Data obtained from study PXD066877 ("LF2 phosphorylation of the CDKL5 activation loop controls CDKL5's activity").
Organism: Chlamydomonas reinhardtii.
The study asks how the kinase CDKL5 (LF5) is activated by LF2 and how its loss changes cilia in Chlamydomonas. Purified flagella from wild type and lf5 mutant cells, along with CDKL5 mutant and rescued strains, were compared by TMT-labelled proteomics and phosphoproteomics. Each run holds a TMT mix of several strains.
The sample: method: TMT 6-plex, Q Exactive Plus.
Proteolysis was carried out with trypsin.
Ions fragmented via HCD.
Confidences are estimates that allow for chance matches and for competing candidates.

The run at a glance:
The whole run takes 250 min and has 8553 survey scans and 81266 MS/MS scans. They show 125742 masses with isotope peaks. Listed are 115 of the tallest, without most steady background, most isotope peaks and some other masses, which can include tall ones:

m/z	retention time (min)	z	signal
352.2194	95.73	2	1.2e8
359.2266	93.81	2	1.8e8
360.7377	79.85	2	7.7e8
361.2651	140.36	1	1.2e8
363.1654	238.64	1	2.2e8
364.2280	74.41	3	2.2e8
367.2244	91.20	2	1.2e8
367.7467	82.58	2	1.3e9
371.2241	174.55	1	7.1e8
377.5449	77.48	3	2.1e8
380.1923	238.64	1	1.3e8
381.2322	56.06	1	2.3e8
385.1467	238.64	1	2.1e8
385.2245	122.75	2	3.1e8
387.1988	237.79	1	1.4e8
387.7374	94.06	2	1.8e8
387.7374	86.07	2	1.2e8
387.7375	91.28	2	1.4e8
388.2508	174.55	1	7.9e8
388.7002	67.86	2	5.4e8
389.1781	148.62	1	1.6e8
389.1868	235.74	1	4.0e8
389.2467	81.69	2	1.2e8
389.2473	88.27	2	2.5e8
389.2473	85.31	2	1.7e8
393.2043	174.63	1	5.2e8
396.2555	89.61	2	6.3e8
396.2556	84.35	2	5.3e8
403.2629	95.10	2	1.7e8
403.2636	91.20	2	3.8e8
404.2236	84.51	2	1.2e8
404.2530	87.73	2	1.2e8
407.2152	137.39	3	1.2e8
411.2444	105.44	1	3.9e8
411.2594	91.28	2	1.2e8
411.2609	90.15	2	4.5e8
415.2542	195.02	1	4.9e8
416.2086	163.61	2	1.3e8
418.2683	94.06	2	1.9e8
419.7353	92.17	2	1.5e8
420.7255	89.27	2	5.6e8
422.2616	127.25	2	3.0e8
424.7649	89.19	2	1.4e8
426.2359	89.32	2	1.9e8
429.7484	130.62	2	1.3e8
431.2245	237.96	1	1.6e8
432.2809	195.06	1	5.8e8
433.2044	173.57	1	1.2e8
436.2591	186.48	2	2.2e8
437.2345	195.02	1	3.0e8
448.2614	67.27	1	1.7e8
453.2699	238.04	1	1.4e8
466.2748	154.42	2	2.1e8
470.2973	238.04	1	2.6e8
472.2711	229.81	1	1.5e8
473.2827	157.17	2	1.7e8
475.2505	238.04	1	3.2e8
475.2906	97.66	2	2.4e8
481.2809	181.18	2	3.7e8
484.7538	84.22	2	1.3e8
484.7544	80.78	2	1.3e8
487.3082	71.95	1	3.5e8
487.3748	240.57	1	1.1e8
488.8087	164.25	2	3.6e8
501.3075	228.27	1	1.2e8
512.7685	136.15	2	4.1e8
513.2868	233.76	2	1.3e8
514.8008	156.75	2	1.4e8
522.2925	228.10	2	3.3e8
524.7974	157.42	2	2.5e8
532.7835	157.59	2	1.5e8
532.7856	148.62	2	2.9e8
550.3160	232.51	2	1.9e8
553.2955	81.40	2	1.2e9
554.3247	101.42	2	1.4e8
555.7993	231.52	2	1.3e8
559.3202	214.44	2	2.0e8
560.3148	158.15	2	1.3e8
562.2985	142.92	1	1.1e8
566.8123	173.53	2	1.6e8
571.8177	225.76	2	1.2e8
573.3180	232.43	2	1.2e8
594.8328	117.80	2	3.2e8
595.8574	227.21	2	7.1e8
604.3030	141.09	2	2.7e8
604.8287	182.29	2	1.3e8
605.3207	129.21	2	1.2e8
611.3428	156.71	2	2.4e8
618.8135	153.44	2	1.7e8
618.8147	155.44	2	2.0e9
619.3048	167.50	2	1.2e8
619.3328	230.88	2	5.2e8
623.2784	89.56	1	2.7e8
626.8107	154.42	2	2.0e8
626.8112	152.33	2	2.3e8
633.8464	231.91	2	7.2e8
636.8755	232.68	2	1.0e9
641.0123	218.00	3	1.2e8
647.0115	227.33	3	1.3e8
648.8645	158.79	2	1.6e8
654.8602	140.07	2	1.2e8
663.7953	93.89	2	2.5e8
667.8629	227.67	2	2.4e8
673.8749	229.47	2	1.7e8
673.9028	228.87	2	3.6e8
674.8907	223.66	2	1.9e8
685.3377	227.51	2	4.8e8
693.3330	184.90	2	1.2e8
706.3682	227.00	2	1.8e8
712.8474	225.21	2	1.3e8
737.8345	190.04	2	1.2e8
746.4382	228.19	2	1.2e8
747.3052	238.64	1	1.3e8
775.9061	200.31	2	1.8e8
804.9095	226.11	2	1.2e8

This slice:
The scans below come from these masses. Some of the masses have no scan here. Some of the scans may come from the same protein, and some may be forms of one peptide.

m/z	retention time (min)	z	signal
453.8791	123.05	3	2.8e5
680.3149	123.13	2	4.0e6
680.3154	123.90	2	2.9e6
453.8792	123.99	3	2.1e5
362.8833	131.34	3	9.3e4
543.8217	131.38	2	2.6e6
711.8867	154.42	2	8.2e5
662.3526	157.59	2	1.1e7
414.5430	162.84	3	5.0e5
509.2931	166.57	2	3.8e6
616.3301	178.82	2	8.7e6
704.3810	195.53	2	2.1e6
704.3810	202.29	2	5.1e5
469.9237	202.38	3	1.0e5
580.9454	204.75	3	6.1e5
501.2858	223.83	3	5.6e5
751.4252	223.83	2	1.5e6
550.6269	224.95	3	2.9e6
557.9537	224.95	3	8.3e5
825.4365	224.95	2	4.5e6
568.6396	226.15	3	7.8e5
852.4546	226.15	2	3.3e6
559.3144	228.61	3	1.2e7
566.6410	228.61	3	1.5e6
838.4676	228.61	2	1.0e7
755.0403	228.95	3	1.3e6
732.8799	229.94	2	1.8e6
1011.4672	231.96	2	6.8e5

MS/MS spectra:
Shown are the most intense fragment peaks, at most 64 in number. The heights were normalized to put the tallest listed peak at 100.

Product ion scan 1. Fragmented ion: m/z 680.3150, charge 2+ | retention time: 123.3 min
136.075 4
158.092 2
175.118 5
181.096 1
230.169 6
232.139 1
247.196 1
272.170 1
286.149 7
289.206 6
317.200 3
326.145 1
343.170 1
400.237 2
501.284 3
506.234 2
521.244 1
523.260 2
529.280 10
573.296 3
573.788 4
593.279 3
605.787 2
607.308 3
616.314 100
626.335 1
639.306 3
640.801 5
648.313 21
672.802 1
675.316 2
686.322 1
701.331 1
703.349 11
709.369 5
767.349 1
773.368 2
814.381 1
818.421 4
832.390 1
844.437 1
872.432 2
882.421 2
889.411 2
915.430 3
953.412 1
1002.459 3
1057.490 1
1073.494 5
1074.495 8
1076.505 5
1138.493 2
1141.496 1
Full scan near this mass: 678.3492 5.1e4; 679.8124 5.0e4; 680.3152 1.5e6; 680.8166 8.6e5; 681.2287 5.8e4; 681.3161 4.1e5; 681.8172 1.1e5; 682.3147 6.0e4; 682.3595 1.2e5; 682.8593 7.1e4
Assignment: [+229.1629]-SM[+15.9949]EPM[+15.9949]YQGR [0.90]
Peak identities:
mz,ion
175.118,y1
232.139,y2
523.260,y4
767.349,y6
317.200,b1
593.279,b3
158.092,y1-17
343.170,y3-17
506.234,y4-17
703.349,y6-64
832.390,y7-64
400.237,b2-64
529.280,b3-64
626.335,b4-64
773.368,b5-64
289.206,a1
648.313,precursor-64^2
136.075,immonium Y
230.169,whole tag

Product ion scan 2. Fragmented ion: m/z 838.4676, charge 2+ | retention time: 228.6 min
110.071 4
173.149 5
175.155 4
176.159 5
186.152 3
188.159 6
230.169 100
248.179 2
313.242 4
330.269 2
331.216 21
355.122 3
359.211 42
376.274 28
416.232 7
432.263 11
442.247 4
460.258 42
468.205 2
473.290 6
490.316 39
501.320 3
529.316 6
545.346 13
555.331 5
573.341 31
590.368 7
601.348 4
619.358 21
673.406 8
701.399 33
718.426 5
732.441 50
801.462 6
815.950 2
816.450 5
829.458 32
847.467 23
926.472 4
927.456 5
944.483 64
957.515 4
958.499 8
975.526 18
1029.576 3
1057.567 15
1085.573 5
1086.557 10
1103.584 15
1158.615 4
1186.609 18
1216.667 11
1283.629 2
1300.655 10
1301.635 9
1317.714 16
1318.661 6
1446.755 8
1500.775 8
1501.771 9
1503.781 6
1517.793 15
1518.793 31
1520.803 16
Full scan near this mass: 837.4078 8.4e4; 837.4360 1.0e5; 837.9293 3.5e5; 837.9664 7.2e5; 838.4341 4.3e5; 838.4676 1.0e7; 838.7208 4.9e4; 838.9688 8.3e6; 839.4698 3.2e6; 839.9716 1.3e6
Assignment: [+229.1629]-ETLQQDLENK[+229.1629] [0.99]
Peak identities:
mz,ion
376.274,y1
490.316,y2
619.358,y3
732.441,y4
847.467,y5
975.526,y6
1103.584,y7
1216.667,y8
1317.714,y9
359.211,b1
460.258,b2
573.341,b3
701.399,b4
829.458,b5
944.483,b6
1057.567,b7
1186.609,b8
1300.655,b9
473.290,y2-17
601.348,y3-18
957.515,y6-18
958.499,y6-17
1085.573,y7-18
1086.557,y7-17
442.247,b2-18
555.331,b3-18
926.472,b6-18
927.456,b6-17
1283.629,b9-17
331.216,a1
432.263,a2
545.346,a3
673.406,a4
801.462,a5
1029.576,a7
1158.615,a8
230.169,whole tag

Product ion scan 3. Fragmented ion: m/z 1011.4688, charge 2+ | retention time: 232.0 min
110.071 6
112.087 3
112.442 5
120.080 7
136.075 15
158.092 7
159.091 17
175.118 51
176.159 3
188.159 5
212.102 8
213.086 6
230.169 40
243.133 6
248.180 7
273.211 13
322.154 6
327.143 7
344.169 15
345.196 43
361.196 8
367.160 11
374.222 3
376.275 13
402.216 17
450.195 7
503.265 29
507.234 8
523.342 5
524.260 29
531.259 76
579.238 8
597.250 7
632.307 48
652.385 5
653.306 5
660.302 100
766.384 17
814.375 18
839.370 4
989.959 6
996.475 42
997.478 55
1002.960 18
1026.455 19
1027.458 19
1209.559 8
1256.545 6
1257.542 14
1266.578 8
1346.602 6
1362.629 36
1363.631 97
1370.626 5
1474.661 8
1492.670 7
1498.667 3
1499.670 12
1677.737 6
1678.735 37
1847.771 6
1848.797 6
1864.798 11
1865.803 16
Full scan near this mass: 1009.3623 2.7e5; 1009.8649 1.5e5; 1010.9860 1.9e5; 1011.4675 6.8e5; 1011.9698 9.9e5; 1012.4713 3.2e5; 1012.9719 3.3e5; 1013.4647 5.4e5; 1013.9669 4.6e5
Assignment: [+229.1629]-DGEEPGPDTELEYWR [0.99]
Peak identities:
mz,ion
175.118,y1
361.196,y2
524.260,y3
653.306,y4
766.384,y5
996.475,y7
1362.629,y11
1677.737,y14
839.370,y14^2
345.196,b1
402.216,b2
531.259,b3
660.302,b4
814.375,b6
1026.455,b8
1256.545,b10
1498.667,b12
158.092,y1-17
344.169,y2-17
507.234,y3-17
374.222,a2
503.265,a3
632.307,a4
1002.960,precursor-17^2
213.086,internal-PD
243.133,internal-EL
367.160,internal-PGPD
597.250,internal-PGPDTE
112.087,immonium R-17
136.075,immonium Y
159.091,immonium W
230.169,whole tag
1027.458,b8 M+1

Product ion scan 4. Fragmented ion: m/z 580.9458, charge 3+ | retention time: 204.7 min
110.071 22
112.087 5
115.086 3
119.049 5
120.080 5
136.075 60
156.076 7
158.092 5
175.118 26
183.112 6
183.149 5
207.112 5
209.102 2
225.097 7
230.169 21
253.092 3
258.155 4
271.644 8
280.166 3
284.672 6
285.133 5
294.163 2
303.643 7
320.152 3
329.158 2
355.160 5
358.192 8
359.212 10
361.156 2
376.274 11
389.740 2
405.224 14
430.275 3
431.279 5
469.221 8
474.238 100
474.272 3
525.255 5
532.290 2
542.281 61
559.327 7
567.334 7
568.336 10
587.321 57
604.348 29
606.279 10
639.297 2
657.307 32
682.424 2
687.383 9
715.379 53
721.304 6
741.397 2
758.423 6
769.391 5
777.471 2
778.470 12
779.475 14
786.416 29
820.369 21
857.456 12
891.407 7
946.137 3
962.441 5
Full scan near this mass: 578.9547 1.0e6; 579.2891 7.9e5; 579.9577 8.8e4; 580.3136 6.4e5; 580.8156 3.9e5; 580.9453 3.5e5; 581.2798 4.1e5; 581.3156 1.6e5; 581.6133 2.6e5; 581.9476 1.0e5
Assignment: [+229.1629]-EDLQAAYDHFM[+15.9949]R [0.99]
Peak identities:
mz,ion
175.118,y1
469.221,y3
606.279,y4
303.643,y4^2
721.304,y5
361.156,y5^2
359.212,b1
474.238,b2
587.321,b3
715.379,b4
786.416,b5
857.456,b6
158.092,y1-17
258.155,y2-64
405.224,y3-64
542.281,y4-64
271.644,y4-64^2
657.307,y5-64
329.158,y5-64^2
820.369,y6-64
891.407,y7-64
962.441,y8-64
769.391,b5-17
559.327,a3
687.383,a4
758.423,a5
225.097,internal-DH-28
253.092,internal-DH
285.133,internal-HF
110.071,immonium H
112.087,immonium R-17
120.080,immonium F
136.075,immonium Y
230.169,whole tag

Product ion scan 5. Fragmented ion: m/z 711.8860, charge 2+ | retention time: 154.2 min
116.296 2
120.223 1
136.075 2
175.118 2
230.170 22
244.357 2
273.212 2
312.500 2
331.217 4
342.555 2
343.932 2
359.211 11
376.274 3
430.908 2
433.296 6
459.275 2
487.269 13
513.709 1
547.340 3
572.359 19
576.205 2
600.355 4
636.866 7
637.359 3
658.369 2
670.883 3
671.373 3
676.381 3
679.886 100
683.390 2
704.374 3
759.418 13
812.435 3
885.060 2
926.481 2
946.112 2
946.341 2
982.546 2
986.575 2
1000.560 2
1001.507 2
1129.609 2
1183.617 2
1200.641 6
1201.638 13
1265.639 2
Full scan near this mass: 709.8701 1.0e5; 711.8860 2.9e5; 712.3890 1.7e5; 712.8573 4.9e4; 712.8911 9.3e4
Assignment: [+229.1629]-EQIM[+15.9949]ENGK[+229.1629] [0.95]
Peak identities:
mz,ion
376.274,y1
433.296,y2
547.340,y3
676.381,y4
359.211,b1
487.269,b2
600.355,b3
658.369,y4-18
759.418,y5-64
1000.560,y7-64
683.390,b4-64
812.435,b5-64
926.481,b6-64
331.217,a1
459.275,a2
572.359,a3
679.886,precursor-64^2
230.170,whole tag

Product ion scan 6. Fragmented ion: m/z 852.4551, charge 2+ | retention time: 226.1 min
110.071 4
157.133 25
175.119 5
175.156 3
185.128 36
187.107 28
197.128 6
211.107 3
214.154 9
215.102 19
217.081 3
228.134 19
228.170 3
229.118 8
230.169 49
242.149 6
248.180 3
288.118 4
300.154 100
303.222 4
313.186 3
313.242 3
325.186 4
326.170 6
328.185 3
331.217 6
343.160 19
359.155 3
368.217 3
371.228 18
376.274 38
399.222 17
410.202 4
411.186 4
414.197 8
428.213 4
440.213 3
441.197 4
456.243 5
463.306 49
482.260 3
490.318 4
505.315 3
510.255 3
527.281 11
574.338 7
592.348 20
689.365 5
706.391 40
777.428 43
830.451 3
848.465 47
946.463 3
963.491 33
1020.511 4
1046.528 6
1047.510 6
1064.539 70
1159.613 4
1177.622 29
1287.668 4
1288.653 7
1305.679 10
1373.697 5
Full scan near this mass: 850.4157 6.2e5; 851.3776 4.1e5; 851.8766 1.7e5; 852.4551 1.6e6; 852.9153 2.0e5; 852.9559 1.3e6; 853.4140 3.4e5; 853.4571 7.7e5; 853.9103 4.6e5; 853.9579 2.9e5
Assignment: ALDVQITDAANESK[+229.1629] [0.99]
Peak identities:
mz,ion
376.274,y1
463.306,y2
592.348,y3
706.391,y4
777.428,y5
848.465,y6
963.491,y7
1064.539,y8
1177.622,y9
1305.679,y10
185.128,b2
300.154,b3
399.222,b4
527.281,b5
574.338,y3-18
689.365,y4-17
830.451,y6-18
946.463,y7-17
1046.528,y8-18
1047.510,y8-17
1159.613,y9-18
1287.668,y10-18
1288.653,y10-17
510.255,b5-17
157.133,a2
371.228,a4
187.107,internal-DV-28
214.154,internal-QI-28
215.102,internal-DV
217.081,internal-TD
228.134,internal-VQ
229.118,internal-LD
242.149,internal-QI
288.118,internal-TDA
328.185,internal-LDV
343.160,internal-DVQ
359.155,internal-TDAA
456.243,internal-LDVQ
230.169,whole tag

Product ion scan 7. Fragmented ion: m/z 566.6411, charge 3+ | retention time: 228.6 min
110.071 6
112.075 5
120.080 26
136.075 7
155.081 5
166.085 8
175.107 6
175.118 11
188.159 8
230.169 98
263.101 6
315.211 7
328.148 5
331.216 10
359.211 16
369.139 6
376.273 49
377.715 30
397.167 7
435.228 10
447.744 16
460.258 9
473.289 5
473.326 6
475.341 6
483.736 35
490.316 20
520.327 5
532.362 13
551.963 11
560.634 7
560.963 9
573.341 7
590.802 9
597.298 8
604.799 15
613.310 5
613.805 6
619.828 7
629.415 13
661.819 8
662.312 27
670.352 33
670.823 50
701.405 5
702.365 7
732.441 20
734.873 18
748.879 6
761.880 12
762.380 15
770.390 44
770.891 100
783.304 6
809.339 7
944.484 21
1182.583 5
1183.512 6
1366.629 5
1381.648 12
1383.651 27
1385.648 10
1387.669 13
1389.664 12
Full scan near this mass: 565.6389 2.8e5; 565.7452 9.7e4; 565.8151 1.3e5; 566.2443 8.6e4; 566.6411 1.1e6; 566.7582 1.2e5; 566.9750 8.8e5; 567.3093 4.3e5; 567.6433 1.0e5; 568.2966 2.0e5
Against scan 2, the neutral mass is about 21.98 Da heavier. Shared peaks include that scan's b1, b2, b3, b4, y1, y2 and y4.
Assignment: [+229.1629]-ETLQQDLENK[+229.1629] and a sodium ion in place of a proton (+21.982 Da), position not fixed by the fragments [0.90]
Peak identities:
mz,ion
376.273,y1
490.316,y2
732.441,y4
435.228,y5^2
619.828,y8^2
670.352,y9^2
359.211,b1
460.258,b2
573.341,b3
701.405,b4
473.289,y2-17
331.216,a1
560.634,precursor-18^3
560.963,precursor-17^3
230.169,whole tag

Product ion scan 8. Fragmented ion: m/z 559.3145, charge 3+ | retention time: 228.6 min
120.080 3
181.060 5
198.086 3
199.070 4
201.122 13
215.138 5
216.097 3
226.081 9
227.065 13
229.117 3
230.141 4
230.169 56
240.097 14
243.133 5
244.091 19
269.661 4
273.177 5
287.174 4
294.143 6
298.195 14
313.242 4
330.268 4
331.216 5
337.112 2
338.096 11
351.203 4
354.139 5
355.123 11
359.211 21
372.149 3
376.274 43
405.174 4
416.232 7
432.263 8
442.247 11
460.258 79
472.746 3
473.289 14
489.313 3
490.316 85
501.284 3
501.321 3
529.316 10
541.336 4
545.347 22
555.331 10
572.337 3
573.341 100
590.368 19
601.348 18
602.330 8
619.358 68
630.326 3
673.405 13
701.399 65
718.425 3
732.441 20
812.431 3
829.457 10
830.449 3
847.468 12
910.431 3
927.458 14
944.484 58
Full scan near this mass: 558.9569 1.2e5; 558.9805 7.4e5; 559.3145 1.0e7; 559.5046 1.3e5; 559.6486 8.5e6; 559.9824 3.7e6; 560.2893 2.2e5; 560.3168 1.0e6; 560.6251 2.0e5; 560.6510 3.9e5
Same neutral mass as scan 2, in a different charge state and at about the same time. Shared peaks include that scan's b4, b5, b6, y1, y2, y3, y4 and y5.
Assignment: [+229.1629]-ETLQQDLENK[+229.1629] [0.99]
Peak identities:
mz,ion
376.274,y1
490.316,y2
619.358,y3
732.441,y4
847.468,y5
359.211,b1
460.258,b2
573.341,b3
701.399,b4
829.457,b5
944.484,b6
473.289,y2-17
601.348,y3-18
602.330,y3-17
830.449,y5-17
442.247,b2-18
555.331,b3-18
812.431,b5-17
927.458,b6-17
331.216,a1
432.263,a2
545.347,a3
673.405,a4
201.122,internal-DL-28
215.138,internal-TL
216.097,internal-QD-28
229.117,internal-DL
243.133,internal-LE
244.091,internal-QD
372.149,internal-QQD
230.169,whole tag

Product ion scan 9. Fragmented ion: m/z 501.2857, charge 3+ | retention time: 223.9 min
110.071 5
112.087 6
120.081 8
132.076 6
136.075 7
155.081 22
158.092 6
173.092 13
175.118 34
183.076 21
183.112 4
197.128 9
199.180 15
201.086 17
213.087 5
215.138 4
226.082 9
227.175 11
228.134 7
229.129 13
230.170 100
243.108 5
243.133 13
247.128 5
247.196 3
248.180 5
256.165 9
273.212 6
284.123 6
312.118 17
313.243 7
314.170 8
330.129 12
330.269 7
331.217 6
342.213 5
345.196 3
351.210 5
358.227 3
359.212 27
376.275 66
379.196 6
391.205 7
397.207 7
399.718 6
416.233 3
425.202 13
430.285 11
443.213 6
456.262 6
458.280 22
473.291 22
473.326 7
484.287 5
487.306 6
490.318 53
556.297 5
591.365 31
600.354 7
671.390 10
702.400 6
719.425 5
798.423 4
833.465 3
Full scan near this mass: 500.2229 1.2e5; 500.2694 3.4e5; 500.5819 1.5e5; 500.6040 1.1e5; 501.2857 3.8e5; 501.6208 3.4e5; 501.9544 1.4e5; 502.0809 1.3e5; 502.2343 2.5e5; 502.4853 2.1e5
Assignment: EAELLLNQTNK[+229.1629] [0.99]
Peak identities:
mz,ion
376.275,y1
490.318,y2
591.365,y3
719.425,y4
833.465,y5
201.086,b2
330.129,b3
443.213,b4
556.297,b5
473.291,y2-17
702.400,y4-17
351.210,y4-18^2
183.076,b2-18
312.118,b3-18
425.202,b4-18
173.092,a2
314.170,internal-AEL
230.170,whole tag

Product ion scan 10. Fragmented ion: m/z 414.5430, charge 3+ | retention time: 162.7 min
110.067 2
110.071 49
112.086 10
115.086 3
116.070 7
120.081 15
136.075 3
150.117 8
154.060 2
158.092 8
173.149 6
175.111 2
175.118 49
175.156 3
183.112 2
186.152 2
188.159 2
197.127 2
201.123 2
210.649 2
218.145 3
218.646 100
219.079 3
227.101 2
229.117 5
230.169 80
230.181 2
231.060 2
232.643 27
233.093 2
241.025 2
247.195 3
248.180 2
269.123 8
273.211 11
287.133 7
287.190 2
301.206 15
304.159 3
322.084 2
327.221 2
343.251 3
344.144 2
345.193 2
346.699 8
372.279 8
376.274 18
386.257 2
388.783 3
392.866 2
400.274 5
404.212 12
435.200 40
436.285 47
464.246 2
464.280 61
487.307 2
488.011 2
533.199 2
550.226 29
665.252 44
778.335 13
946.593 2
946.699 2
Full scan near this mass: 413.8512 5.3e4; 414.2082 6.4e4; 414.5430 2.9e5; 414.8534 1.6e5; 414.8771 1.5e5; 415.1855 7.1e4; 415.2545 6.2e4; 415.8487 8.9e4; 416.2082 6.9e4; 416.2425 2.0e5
Assignment: [+229.1629]-PHLDDMER [0.99]
Peak identities:
mz,ion
175.118,y1
304.159,y2
435.200,y3
550.226,y4
665.252,y5
778.335,y6
327.221,b1
464.280,b2
232.643,b2^2
346.699,b4^2
404.212,b5^2
158.092,y1-17
287.133,y2-17
533.199,y4-17
436.285,a2
201.123,internal-LD-28
229.117,internal-LD
231.060,internal-DD
344.144,internal-LDD
110.071,immonium H
112.086,immonium R-17
230.169,whole tag

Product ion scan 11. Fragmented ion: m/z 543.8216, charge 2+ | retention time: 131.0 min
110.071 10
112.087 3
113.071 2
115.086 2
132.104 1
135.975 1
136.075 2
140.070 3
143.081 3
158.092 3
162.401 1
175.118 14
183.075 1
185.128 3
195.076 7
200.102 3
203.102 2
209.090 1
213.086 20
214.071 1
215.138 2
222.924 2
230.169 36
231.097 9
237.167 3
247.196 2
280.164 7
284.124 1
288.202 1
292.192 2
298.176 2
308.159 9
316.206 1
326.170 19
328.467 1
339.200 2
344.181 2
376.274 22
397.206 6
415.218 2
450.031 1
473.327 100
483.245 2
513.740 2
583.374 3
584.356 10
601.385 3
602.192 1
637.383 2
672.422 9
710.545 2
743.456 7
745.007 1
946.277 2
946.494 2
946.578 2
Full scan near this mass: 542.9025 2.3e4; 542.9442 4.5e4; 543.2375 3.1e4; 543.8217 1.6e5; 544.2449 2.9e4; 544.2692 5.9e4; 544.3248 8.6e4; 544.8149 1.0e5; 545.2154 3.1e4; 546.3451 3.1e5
Assignment: ETLAAQPK[+229.1629] [0.99]
Peak identities:
mz,ion
376.274,y1
473.327,y2
601.385,y3
672.422,y4
743.456,y5
231.097,b2
344.181,b3
415.218,b4
583.374,y3-18
584.356,y3-17
213.086,b2-18
326.170,b3-18
397.206,b4-18
203.102,a2
115.086,internal-AA-28
143.081,internal-AA
185.128,internal-LA
200.102,internal-AQ
215.138,internal-TL
230.169,whole tag

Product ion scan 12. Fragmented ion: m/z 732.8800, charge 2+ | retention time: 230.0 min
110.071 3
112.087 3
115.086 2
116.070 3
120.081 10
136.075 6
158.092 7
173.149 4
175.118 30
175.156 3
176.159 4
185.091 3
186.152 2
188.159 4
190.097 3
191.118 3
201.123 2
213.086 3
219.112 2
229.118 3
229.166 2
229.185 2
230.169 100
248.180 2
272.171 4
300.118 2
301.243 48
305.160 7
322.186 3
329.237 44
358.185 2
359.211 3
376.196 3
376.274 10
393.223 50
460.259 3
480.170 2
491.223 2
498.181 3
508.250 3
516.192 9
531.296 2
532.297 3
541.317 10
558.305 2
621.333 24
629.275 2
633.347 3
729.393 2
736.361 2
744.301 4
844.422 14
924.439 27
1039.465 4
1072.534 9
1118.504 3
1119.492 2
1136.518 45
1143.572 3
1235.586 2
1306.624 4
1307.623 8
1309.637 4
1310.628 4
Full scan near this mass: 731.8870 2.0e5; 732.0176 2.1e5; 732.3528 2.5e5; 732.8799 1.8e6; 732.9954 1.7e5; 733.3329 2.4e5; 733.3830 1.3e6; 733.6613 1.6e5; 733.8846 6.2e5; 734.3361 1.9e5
Assignment: [+229.1629]-VPDSTDIDAFR [0.99]
Peak identities:
mz,ion
175.118,y1
322.186,y2
393.223,y3
508.250,y4
621.333,y5
736.361,y6
924.439,y8
1039.465,y9
1136.518,y10
329.237,b1
541.317,b3
729.393,b5
844.422,b6
1072.534,b8
1143.572,b9
158.092,y1-17
305.160,y2-17
376.196,y3-17
491.223,y4-17
1118.504,y10-18
1119.492,y10-17
301.243,a1
185.091,internal-PD-28
191.118,internal-AF-28
201.123,internal-DI-28
213.086,internal-PD
219.112,internal-AF
229.118,internal-DI
300.118,internal-PDS
516.192,internal-PDSTD
629.275,internal-PDSTDI
112.087,immonium R-17
120.081,immonium F
230.169,whole tag

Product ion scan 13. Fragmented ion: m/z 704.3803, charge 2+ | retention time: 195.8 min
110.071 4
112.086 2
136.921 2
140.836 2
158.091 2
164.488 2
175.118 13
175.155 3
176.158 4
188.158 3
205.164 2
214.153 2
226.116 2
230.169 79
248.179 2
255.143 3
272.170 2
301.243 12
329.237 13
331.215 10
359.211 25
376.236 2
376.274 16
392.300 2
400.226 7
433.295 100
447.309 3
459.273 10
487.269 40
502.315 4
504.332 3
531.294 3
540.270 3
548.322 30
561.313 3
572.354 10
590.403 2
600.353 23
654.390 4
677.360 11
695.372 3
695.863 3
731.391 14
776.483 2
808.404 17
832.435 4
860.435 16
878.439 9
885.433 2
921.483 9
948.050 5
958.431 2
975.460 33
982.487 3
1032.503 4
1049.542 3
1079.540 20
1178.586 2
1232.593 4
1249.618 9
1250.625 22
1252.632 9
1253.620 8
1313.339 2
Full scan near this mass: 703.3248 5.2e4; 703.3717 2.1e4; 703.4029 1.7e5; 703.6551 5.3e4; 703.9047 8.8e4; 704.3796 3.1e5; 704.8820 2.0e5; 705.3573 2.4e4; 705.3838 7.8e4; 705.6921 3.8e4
Relative to scan 5, the neutral mass is about 15.01 Da lighter. Shared peaks include scan 5's b1, b2, b3, y1 and y2.
Assignment: [+229.1629]-EQIMEN[+0.9840]GK[+229.1629] [0.99]
Peak identities:
mz,ion
376.274,y1
433.295,y2
548.322,y3
677.360,y4
808.404,y5
921.483,y6
1049.542,y7
359.211,b1
487.269,b2
600.353,b3
731.391,b4
860.435,b5
975.460,b6
531.294,y3-17
958.431,b6-17
331.215,a1
459.273,a2
572.354,a3
832.435,a5
695.372,precursor-18^2
695.863,precursor-17^2
230.169,whole tag

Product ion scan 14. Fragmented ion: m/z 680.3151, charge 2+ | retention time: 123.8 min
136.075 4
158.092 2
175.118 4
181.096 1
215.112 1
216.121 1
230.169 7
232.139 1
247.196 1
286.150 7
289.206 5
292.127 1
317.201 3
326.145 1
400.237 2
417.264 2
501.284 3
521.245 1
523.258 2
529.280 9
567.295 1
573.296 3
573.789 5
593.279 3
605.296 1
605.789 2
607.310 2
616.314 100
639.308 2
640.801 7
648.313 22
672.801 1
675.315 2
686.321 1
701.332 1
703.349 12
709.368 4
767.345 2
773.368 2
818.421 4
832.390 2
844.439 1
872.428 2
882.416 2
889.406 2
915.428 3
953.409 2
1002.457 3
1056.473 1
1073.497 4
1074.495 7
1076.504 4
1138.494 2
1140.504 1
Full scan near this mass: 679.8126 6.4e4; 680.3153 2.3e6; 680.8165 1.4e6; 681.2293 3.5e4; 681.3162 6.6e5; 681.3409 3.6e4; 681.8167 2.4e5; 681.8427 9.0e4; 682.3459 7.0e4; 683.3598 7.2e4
Same precursor as scan 1. Shared peaks include that scan's b1, b3, y1, y2, y4 and y6.
Assignment: [+229.1629]-SM[+15.9949]EPM[+15.9949]YQGR [0.90]
Peak identities:
mz,ion
175.118,y1
232.139,y2
523.258,y4
767.345,y6
317.201,b1
593.279,b3
158.092,y1-17
215.112,y2-17
703.349,y6-64
832.390,y7-64
400.237,b2-64
529.280,b3-64
773.368,b5-64
289.206,a1
648.313,precursor-64^2
136.075,immonium Y
230.169,whole tag

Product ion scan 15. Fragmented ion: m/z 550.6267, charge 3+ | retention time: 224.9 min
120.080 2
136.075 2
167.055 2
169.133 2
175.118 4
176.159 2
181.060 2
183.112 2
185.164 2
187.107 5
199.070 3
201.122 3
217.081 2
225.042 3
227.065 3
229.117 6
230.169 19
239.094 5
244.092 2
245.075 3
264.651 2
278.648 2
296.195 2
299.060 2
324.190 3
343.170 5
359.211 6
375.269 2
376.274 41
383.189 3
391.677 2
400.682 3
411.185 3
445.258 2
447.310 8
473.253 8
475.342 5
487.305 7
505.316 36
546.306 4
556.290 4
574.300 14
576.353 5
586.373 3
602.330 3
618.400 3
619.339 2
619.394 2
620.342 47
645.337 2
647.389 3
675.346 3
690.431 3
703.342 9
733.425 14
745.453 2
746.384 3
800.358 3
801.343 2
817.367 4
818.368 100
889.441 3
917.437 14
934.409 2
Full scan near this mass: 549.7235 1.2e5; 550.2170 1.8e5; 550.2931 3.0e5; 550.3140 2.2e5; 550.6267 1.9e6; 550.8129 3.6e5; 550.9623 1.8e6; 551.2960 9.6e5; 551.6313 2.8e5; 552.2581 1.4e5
Assignment: [+229.1629]-ENTEDVLDEK[+229.1629] [0.99]
Peak identities:
mz,ion
376.274,y1
505.316,y2
620.342,y3
733.425,y4
359.211,b1
473.253,b2
574.300,b3
703.342,b4
818.368,b5
917.437,b6
487.305,y2-18
602.330,y3-18
556.290,b3-18
800.358,b5-18
801.343,b5-17
445.258,a2
546.306,a3
675.346,a4
889.441,a6
201.122,internal-LD-28
217.081,internal-ED-28
227.065,internal-ED-18
229.117,internal-LD
245.075,internal-ED
230.169,whole tag

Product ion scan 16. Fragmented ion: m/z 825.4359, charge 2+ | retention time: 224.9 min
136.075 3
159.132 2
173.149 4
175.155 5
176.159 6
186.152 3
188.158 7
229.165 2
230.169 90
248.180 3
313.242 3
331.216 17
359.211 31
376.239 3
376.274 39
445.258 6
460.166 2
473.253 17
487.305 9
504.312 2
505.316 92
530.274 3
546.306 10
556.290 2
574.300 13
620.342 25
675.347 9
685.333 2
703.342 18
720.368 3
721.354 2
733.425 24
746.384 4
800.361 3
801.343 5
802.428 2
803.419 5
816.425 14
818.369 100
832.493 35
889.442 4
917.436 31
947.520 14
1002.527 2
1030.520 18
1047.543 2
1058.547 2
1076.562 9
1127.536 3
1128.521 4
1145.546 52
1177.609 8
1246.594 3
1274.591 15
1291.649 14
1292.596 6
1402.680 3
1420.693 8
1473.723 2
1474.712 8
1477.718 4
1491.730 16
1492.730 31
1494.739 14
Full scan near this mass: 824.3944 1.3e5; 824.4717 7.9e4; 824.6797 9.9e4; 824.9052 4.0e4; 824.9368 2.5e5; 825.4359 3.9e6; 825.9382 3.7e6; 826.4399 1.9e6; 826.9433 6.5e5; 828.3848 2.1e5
Same neutral mass as scan 15, at another charge and at about the same time. The peaks in common include that scan's b3, b4, b5, b6, y1, y2, y3 and y4.
Assignment: [+229.1629]-ENTEDVLDEK[+229.1629] [0.99]
Peak identities:
mz,ion
376.274,y1
505.316,y2
620.342,y3
733.425,y4
832.493,y5
947.520,y6
1076.562,y7
1177.609,y8
1291.649,y9
359.211,b1
473.253,b2
574.300,b3
703.342,b4
818.369,b5
917.436,b6
1030.520,b7
1145.546,b8
1274.591,b9
487.305,y2-18
1058.547,y7-18
530.274,y7-17^2
556.290,b3-18
685.333,b4-18
800.361,b5-18
801.343,b5-17
1127.536,b8-18
1128.521,b8-17
331.216,a1
445.258,a2
546.306,a3
675.347,a4
889.442,a6
1002.527,a7
1246.594,a9
816.425,precursor-18^2
460.166,internal-NTED
230.169,whole tag

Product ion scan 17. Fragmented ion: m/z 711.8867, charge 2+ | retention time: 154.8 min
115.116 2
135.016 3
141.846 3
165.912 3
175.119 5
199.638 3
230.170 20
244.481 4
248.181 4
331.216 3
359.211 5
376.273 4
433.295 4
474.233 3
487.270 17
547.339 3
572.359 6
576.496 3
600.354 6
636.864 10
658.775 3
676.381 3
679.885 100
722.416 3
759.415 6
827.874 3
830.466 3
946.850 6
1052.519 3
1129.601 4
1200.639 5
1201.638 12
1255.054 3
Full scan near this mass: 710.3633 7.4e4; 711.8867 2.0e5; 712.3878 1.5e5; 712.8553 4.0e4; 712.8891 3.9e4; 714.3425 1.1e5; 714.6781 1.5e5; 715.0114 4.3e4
Same precursor as scan 5. The peaks in common include that scan's b1, b2, b3, y1, y2, y3 and y4.
Assignment: [+229.1629]-EQIM[+15.9949]ENGK[+229.1629] [0.95]
Peak identities:
mz,ion
376.273,y1
433.295,y2
547.339,y3
676.381,y4
359.211,b1
487.270,b2
600.354,b3
759.415,y5-64
331.216,a1
572.359,a3
679.885,precursor-64^2
230.170,whole tag

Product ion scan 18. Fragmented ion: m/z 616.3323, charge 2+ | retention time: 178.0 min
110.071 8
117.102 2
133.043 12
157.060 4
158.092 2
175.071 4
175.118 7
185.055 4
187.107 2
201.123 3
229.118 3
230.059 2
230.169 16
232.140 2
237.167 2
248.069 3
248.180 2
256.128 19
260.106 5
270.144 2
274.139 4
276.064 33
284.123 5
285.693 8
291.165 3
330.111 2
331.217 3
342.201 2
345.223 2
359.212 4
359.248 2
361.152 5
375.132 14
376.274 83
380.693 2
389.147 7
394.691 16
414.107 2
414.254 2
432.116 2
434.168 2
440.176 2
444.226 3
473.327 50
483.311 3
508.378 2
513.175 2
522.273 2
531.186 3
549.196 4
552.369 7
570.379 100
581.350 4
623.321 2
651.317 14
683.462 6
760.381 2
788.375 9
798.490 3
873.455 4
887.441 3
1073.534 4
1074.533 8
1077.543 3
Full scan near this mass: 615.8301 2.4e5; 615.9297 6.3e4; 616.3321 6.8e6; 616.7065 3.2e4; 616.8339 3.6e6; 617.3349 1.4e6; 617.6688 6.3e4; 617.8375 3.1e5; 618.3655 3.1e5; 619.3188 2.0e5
Assignment: [+229.1629]-EYEHVLGR [0.90]
Peak identities:
mz,ion
175.118,y1
232.140,y2
345.223,y3
581.350,y5
873.455,y7
359.212,b1
522.273,b2
651.317,b3
788.375,b4
394.691,b4^2
887.441,b5
444.226,b5^2
158.092,y1-17
331.217,a1
623.321,a3
760.381,a4
110.071,immonium H
230.169,whole tag

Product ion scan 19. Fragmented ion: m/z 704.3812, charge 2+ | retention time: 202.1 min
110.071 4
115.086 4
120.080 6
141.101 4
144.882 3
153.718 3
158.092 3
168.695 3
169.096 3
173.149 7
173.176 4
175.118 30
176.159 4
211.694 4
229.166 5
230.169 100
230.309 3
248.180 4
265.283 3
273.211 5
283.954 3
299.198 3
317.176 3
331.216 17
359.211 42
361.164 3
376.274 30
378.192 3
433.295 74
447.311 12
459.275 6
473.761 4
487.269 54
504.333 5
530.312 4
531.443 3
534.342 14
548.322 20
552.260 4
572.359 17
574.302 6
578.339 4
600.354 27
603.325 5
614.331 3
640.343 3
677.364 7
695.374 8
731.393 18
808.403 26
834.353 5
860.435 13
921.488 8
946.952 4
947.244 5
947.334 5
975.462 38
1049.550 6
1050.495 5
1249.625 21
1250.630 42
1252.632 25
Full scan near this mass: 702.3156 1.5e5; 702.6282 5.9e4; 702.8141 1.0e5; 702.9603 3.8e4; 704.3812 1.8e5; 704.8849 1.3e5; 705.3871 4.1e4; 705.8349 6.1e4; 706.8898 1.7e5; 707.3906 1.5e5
The same precursor as scan 13, but 6 min later. Shared peaks include scan 13's b6, y1, y2, y3, y4, y5, y6 and y7.
Assignment: [+229.1629]-EQIMEN[+0.9840]GK[+229.1629] [0.99]
Peak identities:
mz,ion
376.274,y1
433.295,y2
548.322,y3
677.364,y4
808.403,y5
921.488,y6
1049.550,y7
359.211,b1
487.269,b2
600.354,b3
731.393,b4
860.435,b5
975.462,b6
530.312,y3-18
331.216,a1
459.275,a2
572.359,a3
695.374,precursor-18^2
230.169,whole tag

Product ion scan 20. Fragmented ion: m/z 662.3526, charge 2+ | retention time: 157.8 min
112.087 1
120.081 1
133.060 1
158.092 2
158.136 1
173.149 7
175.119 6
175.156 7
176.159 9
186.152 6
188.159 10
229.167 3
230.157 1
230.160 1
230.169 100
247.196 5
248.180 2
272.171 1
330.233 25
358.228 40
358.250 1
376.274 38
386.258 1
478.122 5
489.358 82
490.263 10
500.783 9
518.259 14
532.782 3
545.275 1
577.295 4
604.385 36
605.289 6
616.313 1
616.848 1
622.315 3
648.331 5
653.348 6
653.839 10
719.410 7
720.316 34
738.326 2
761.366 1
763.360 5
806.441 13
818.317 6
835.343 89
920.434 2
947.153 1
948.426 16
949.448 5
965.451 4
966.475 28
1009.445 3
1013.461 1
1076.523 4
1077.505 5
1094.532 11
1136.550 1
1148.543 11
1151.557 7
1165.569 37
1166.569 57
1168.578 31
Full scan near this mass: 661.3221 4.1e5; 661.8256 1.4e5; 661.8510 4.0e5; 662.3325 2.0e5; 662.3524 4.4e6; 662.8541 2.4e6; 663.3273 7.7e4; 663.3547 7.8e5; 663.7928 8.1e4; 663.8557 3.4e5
Assignment: [+229.1629]-QC[+57.0215]SDDLK[+229.1629] [0.99]
Peak identities:
mz,ion
376.274,y1
489.358,y2
604.385,y3
719.410,y4
806.441,y5
966.475,y6
358.228,b1
518.259,b2
605.289,b3
720.316,b4
835.343,b5
948.426,b6
949.448,y6-17
818.317,b5-17
330.233,a1
490.263,a2
577.295,a3
920.434,a6
653.348,precursor-18^2
653.839,precursor-17^2
478.122,internal-C[+57.0215]SDD
230.169,whole tag

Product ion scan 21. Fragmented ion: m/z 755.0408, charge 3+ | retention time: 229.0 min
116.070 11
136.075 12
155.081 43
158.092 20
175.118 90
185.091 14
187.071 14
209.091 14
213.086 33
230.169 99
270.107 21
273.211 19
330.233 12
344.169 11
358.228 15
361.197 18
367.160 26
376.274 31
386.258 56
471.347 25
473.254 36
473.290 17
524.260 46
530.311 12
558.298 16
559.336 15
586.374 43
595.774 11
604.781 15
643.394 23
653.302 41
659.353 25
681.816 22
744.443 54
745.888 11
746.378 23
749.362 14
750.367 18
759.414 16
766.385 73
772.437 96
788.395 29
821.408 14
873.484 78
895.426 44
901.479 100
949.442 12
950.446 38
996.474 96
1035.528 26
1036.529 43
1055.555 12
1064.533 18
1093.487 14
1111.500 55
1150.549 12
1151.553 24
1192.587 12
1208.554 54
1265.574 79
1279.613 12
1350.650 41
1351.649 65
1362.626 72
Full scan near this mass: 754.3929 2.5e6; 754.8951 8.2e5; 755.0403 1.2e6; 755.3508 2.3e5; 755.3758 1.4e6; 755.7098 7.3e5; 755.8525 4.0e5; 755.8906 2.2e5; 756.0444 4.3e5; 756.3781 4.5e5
Compared with scan 3, the neutral mass is about 241.18 Da heavier. The peaks in common include that scan's y1, y2, y3, y4, y5, y7 and y11. Shifted by that mass: scan 3's b1 to 586.374 (b3 here), b2 to 643.394 (b4 here), b3 to 772.437 (b5 here), b4 to 901.479 (b6 here), b6 to 1055.555 (b8 here).
Assignment: IK[+229.1629]DGEEPGPDTELEYWR [0.99]
Peak identities:
mz,ion
175.118,y1
361.197,y2
524.260,y3
653.302,y4
766.385,y5
895.426,y6
996.474,y7
1111.500,y8
1208.554,y9
604.781,y9^2
1265.574,y10
1362.626,y11
681.816,y11^2
471.347,b2
586.374,b3
643.394,b4
772.437,b5
901.479,b6
1055.555,b8
749.362,b12^2
158.092,y1-17
344.169,y2-17
1093.487,y8-18
595.774,y9-18^2
1351.649,b11-17
744.443,a5
873.484,a6
155.081,internal-PG
185.091,internal-PD-28
187.071,internal-GE
213.086,internal-PD
270.107,internal-GPD
367.160,internal-PGPD
473.290,internal-K[+229.1629]D
530.311,internal-K[+229.1629]DG
659.353,internal-K[+229.1629]DGE
136.075,immonium Y
230.169,whole tag

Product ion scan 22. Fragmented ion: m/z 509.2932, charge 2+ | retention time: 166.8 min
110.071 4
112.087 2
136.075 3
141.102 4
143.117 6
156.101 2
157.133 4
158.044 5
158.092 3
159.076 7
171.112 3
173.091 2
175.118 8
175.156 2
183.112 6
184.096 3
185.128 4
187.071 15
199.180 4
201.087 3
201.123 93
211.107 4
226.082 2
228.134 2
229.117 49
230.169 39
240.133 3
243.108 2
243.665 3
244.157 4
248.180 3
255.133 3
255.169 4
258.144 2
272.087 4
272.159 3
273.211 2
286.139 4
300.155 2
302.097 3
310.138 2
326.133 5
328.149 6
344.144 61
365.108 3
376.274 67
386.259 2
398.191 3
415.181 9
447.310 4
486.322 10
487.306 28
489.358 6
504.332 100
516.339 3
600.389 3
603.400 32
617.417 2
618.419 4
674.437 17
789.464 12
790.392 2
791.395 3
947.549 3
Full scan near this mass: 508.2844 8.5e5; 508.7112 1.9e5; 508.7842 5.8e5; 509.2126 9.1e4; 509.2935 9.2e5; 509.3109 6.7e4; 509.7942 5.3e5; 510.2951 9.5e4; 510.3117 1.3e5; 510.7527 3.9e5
Assignment: DLDAVQK[+229.1629] [0.98]
Peak identities:
mz,ion
376.274,y1
504.332,y2
603.400,y3
674.437,y4
789.464,y5
229.117,b2
344.144,b3
415.181,b4
486.322,y2-18
487.306,y2-17
211.107,b2-18
326.133,b3-18
201.123,a2
143.117,internal-AV-28
159.076,internal-DA-28
171.112,internal-AV
187.071,internal-DA
228.134,internal-VQ
286.139,internal-DAV
300.155,internal-LDA
230.169,whole tag

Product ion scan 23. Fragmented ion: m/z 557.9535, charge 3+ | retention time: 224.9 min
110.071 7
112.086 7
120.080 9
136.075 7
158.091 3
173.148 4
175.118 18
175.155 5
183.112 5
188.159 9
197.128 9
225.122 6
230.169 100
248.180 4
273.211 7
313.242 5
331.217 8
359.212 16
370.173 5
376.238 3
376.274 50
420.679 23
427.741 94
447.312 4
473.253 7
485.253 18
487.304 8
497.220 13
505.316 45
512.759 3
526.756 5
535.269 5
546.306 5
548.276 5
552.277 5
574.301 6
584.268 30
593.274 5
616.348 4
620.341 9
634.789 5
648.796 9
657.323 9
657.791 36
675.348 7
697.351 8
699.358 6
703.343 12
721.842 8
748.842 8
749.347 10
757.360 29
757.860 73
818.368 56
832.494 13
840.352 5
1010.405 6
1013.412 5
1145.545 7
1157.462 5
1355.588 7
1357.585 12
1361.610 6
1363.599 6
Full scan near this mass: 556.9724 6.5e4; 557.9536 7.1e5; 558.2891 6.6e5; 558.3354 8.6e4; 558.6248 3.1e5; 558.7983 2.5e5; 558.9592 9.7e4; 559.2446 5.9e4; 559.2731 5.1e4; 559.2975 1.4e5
Compared with scan 15, the neutral mass is about 21.98 Da heavier. Shared peaks include that scan's b1, b2, b3, b4, y1, y2 and y3. Shifted by that mass: scan 15's b5 to 840.352.
Assignment: [+229.1629]-ENTEDVLDEK[+229.1629], carrying a sodium ion in place of a proton (+21.982 Da) at an undetermined site [0.90]
Peak identities:
mz,ion
376.274,y1
505.316,y2
620.341,y3
832.494,y5
485.253,y6^2
657.323,y9^2
359.212,b1
473.253,b2
574.301,b3
703.343,b4
840.352,b5
487.304,y2-18
331.217,a1
546.306,a3
675.348,a4
552.277,precursor-17^3
230.169,whole tag

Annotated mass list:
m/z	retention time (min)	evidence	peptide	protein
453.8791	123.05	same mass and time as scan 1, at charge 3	[+229.1629]-SM[+15.9949]EPM[+15.9949]YQGR	ODA2
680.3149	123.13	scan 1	[+229.1629]-SM[+15.9949]EPM[+15.9949]YQGR	ODA2
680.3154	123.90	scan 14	[+229.1629]-SM[+15.9949]EPM[+15.9949]YQGR	ODA2
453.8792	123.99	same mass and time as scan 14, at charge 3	[+229.1629]-SM[+15.9949]EPM[+15.9949]YQGR	ODA2
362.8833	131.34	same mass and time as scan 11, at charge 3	ETLAAQPK[+229.1629]	ODA2
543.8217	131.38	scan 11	ETLAAQPK[+229.1629]	ODA2
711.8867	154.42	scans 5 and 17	[+229.1629]-EQIM[+15.9949]ENGK[+229.1629]	ODA2
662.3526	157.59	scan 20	[+229.1629]-QC[+57.0215]SDDLK[+229.1629]	ODA2
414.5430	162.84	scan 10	[+229.1629]-PHLDDMER	ODA2
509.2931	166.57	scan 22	DLDAVQK[+229.1629]	ODA2
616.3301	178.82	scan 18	[+229.1629]-EYEHVLGR	ODA2
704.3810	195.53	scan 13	[+229.1629]-EQIMEN[+0.9840]GK[+229.1629]	ODA2
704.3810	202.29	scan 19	[+229.1629]-EQIMEN[+0.9840]GK[+229.1629]	ODA2
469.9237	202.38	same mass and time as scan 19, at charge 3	[+229.1629]-EQIMEN[+0.9840]GK[+229.1629]	ODA2
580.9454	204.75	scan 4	[+229.1629]-EDLQAAYDHFM[+15.9949]R	ODA2
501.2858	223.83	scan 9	EAELLLNQTNK[+229.1629]	ODA2
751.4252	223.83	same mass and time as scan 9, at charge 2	EAELLLNQTNK[+229.1629]	ODA2
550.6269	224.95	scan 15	[+229.1629]-ENTEDVLDEK[+229.1629]	ODA2
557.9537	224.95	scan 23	[+229.1629]-ENTEDVLDEK[+229.1629] plus a sodium ion in place of a proton (+21.982 Da), site not determined	ODA2
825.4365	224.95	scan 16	[+229.1629]-ENTEDVLDEK[+229.1629]	ODA2
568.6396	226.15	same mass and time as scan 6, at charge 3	ALDVQITDAANESK[+229.1629]	a variant or close relative of ODA2
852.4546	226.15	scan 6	ALDVQITDAANESK[+229.1629]	a variant or close relative of ODA2
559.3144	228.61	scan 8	[+229.1629]-ETLQQDLENK[+229.1629]	ODA2
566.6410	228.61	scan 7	[+229.1629]-ETLQQDLENK[+229.1629], carrying a sodium ion in place of a proton (+21.982 Da) at an undetermined site	ODA2
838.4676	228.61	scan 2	[+229.1629]-ETLQQDLENK[+229.1629]	ODA2
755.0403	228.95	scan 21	IK[+229.1629]DGEEPGPDTELEYWR	a variant or close relative of ODA2
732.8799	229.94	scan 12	[+229.1629]-VPDSTDIDAFR	a variant or close relative of ODA2
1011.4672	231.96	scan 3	[+229.1629]-DGEEPGPDTELEYWR	a variant or close relative of ODA2

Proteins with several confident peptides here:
- Scans 1, 2, 3, 4, 5, 6, 7, 8, 9, 10, 11, 12, 13, 14, 15, 16, 17, 18, 19, 20, 21, 22 and 23: 15 peptides of Dynein gamma chain, flagellar outer arm (ODA2, Q39575) or of its close relatives.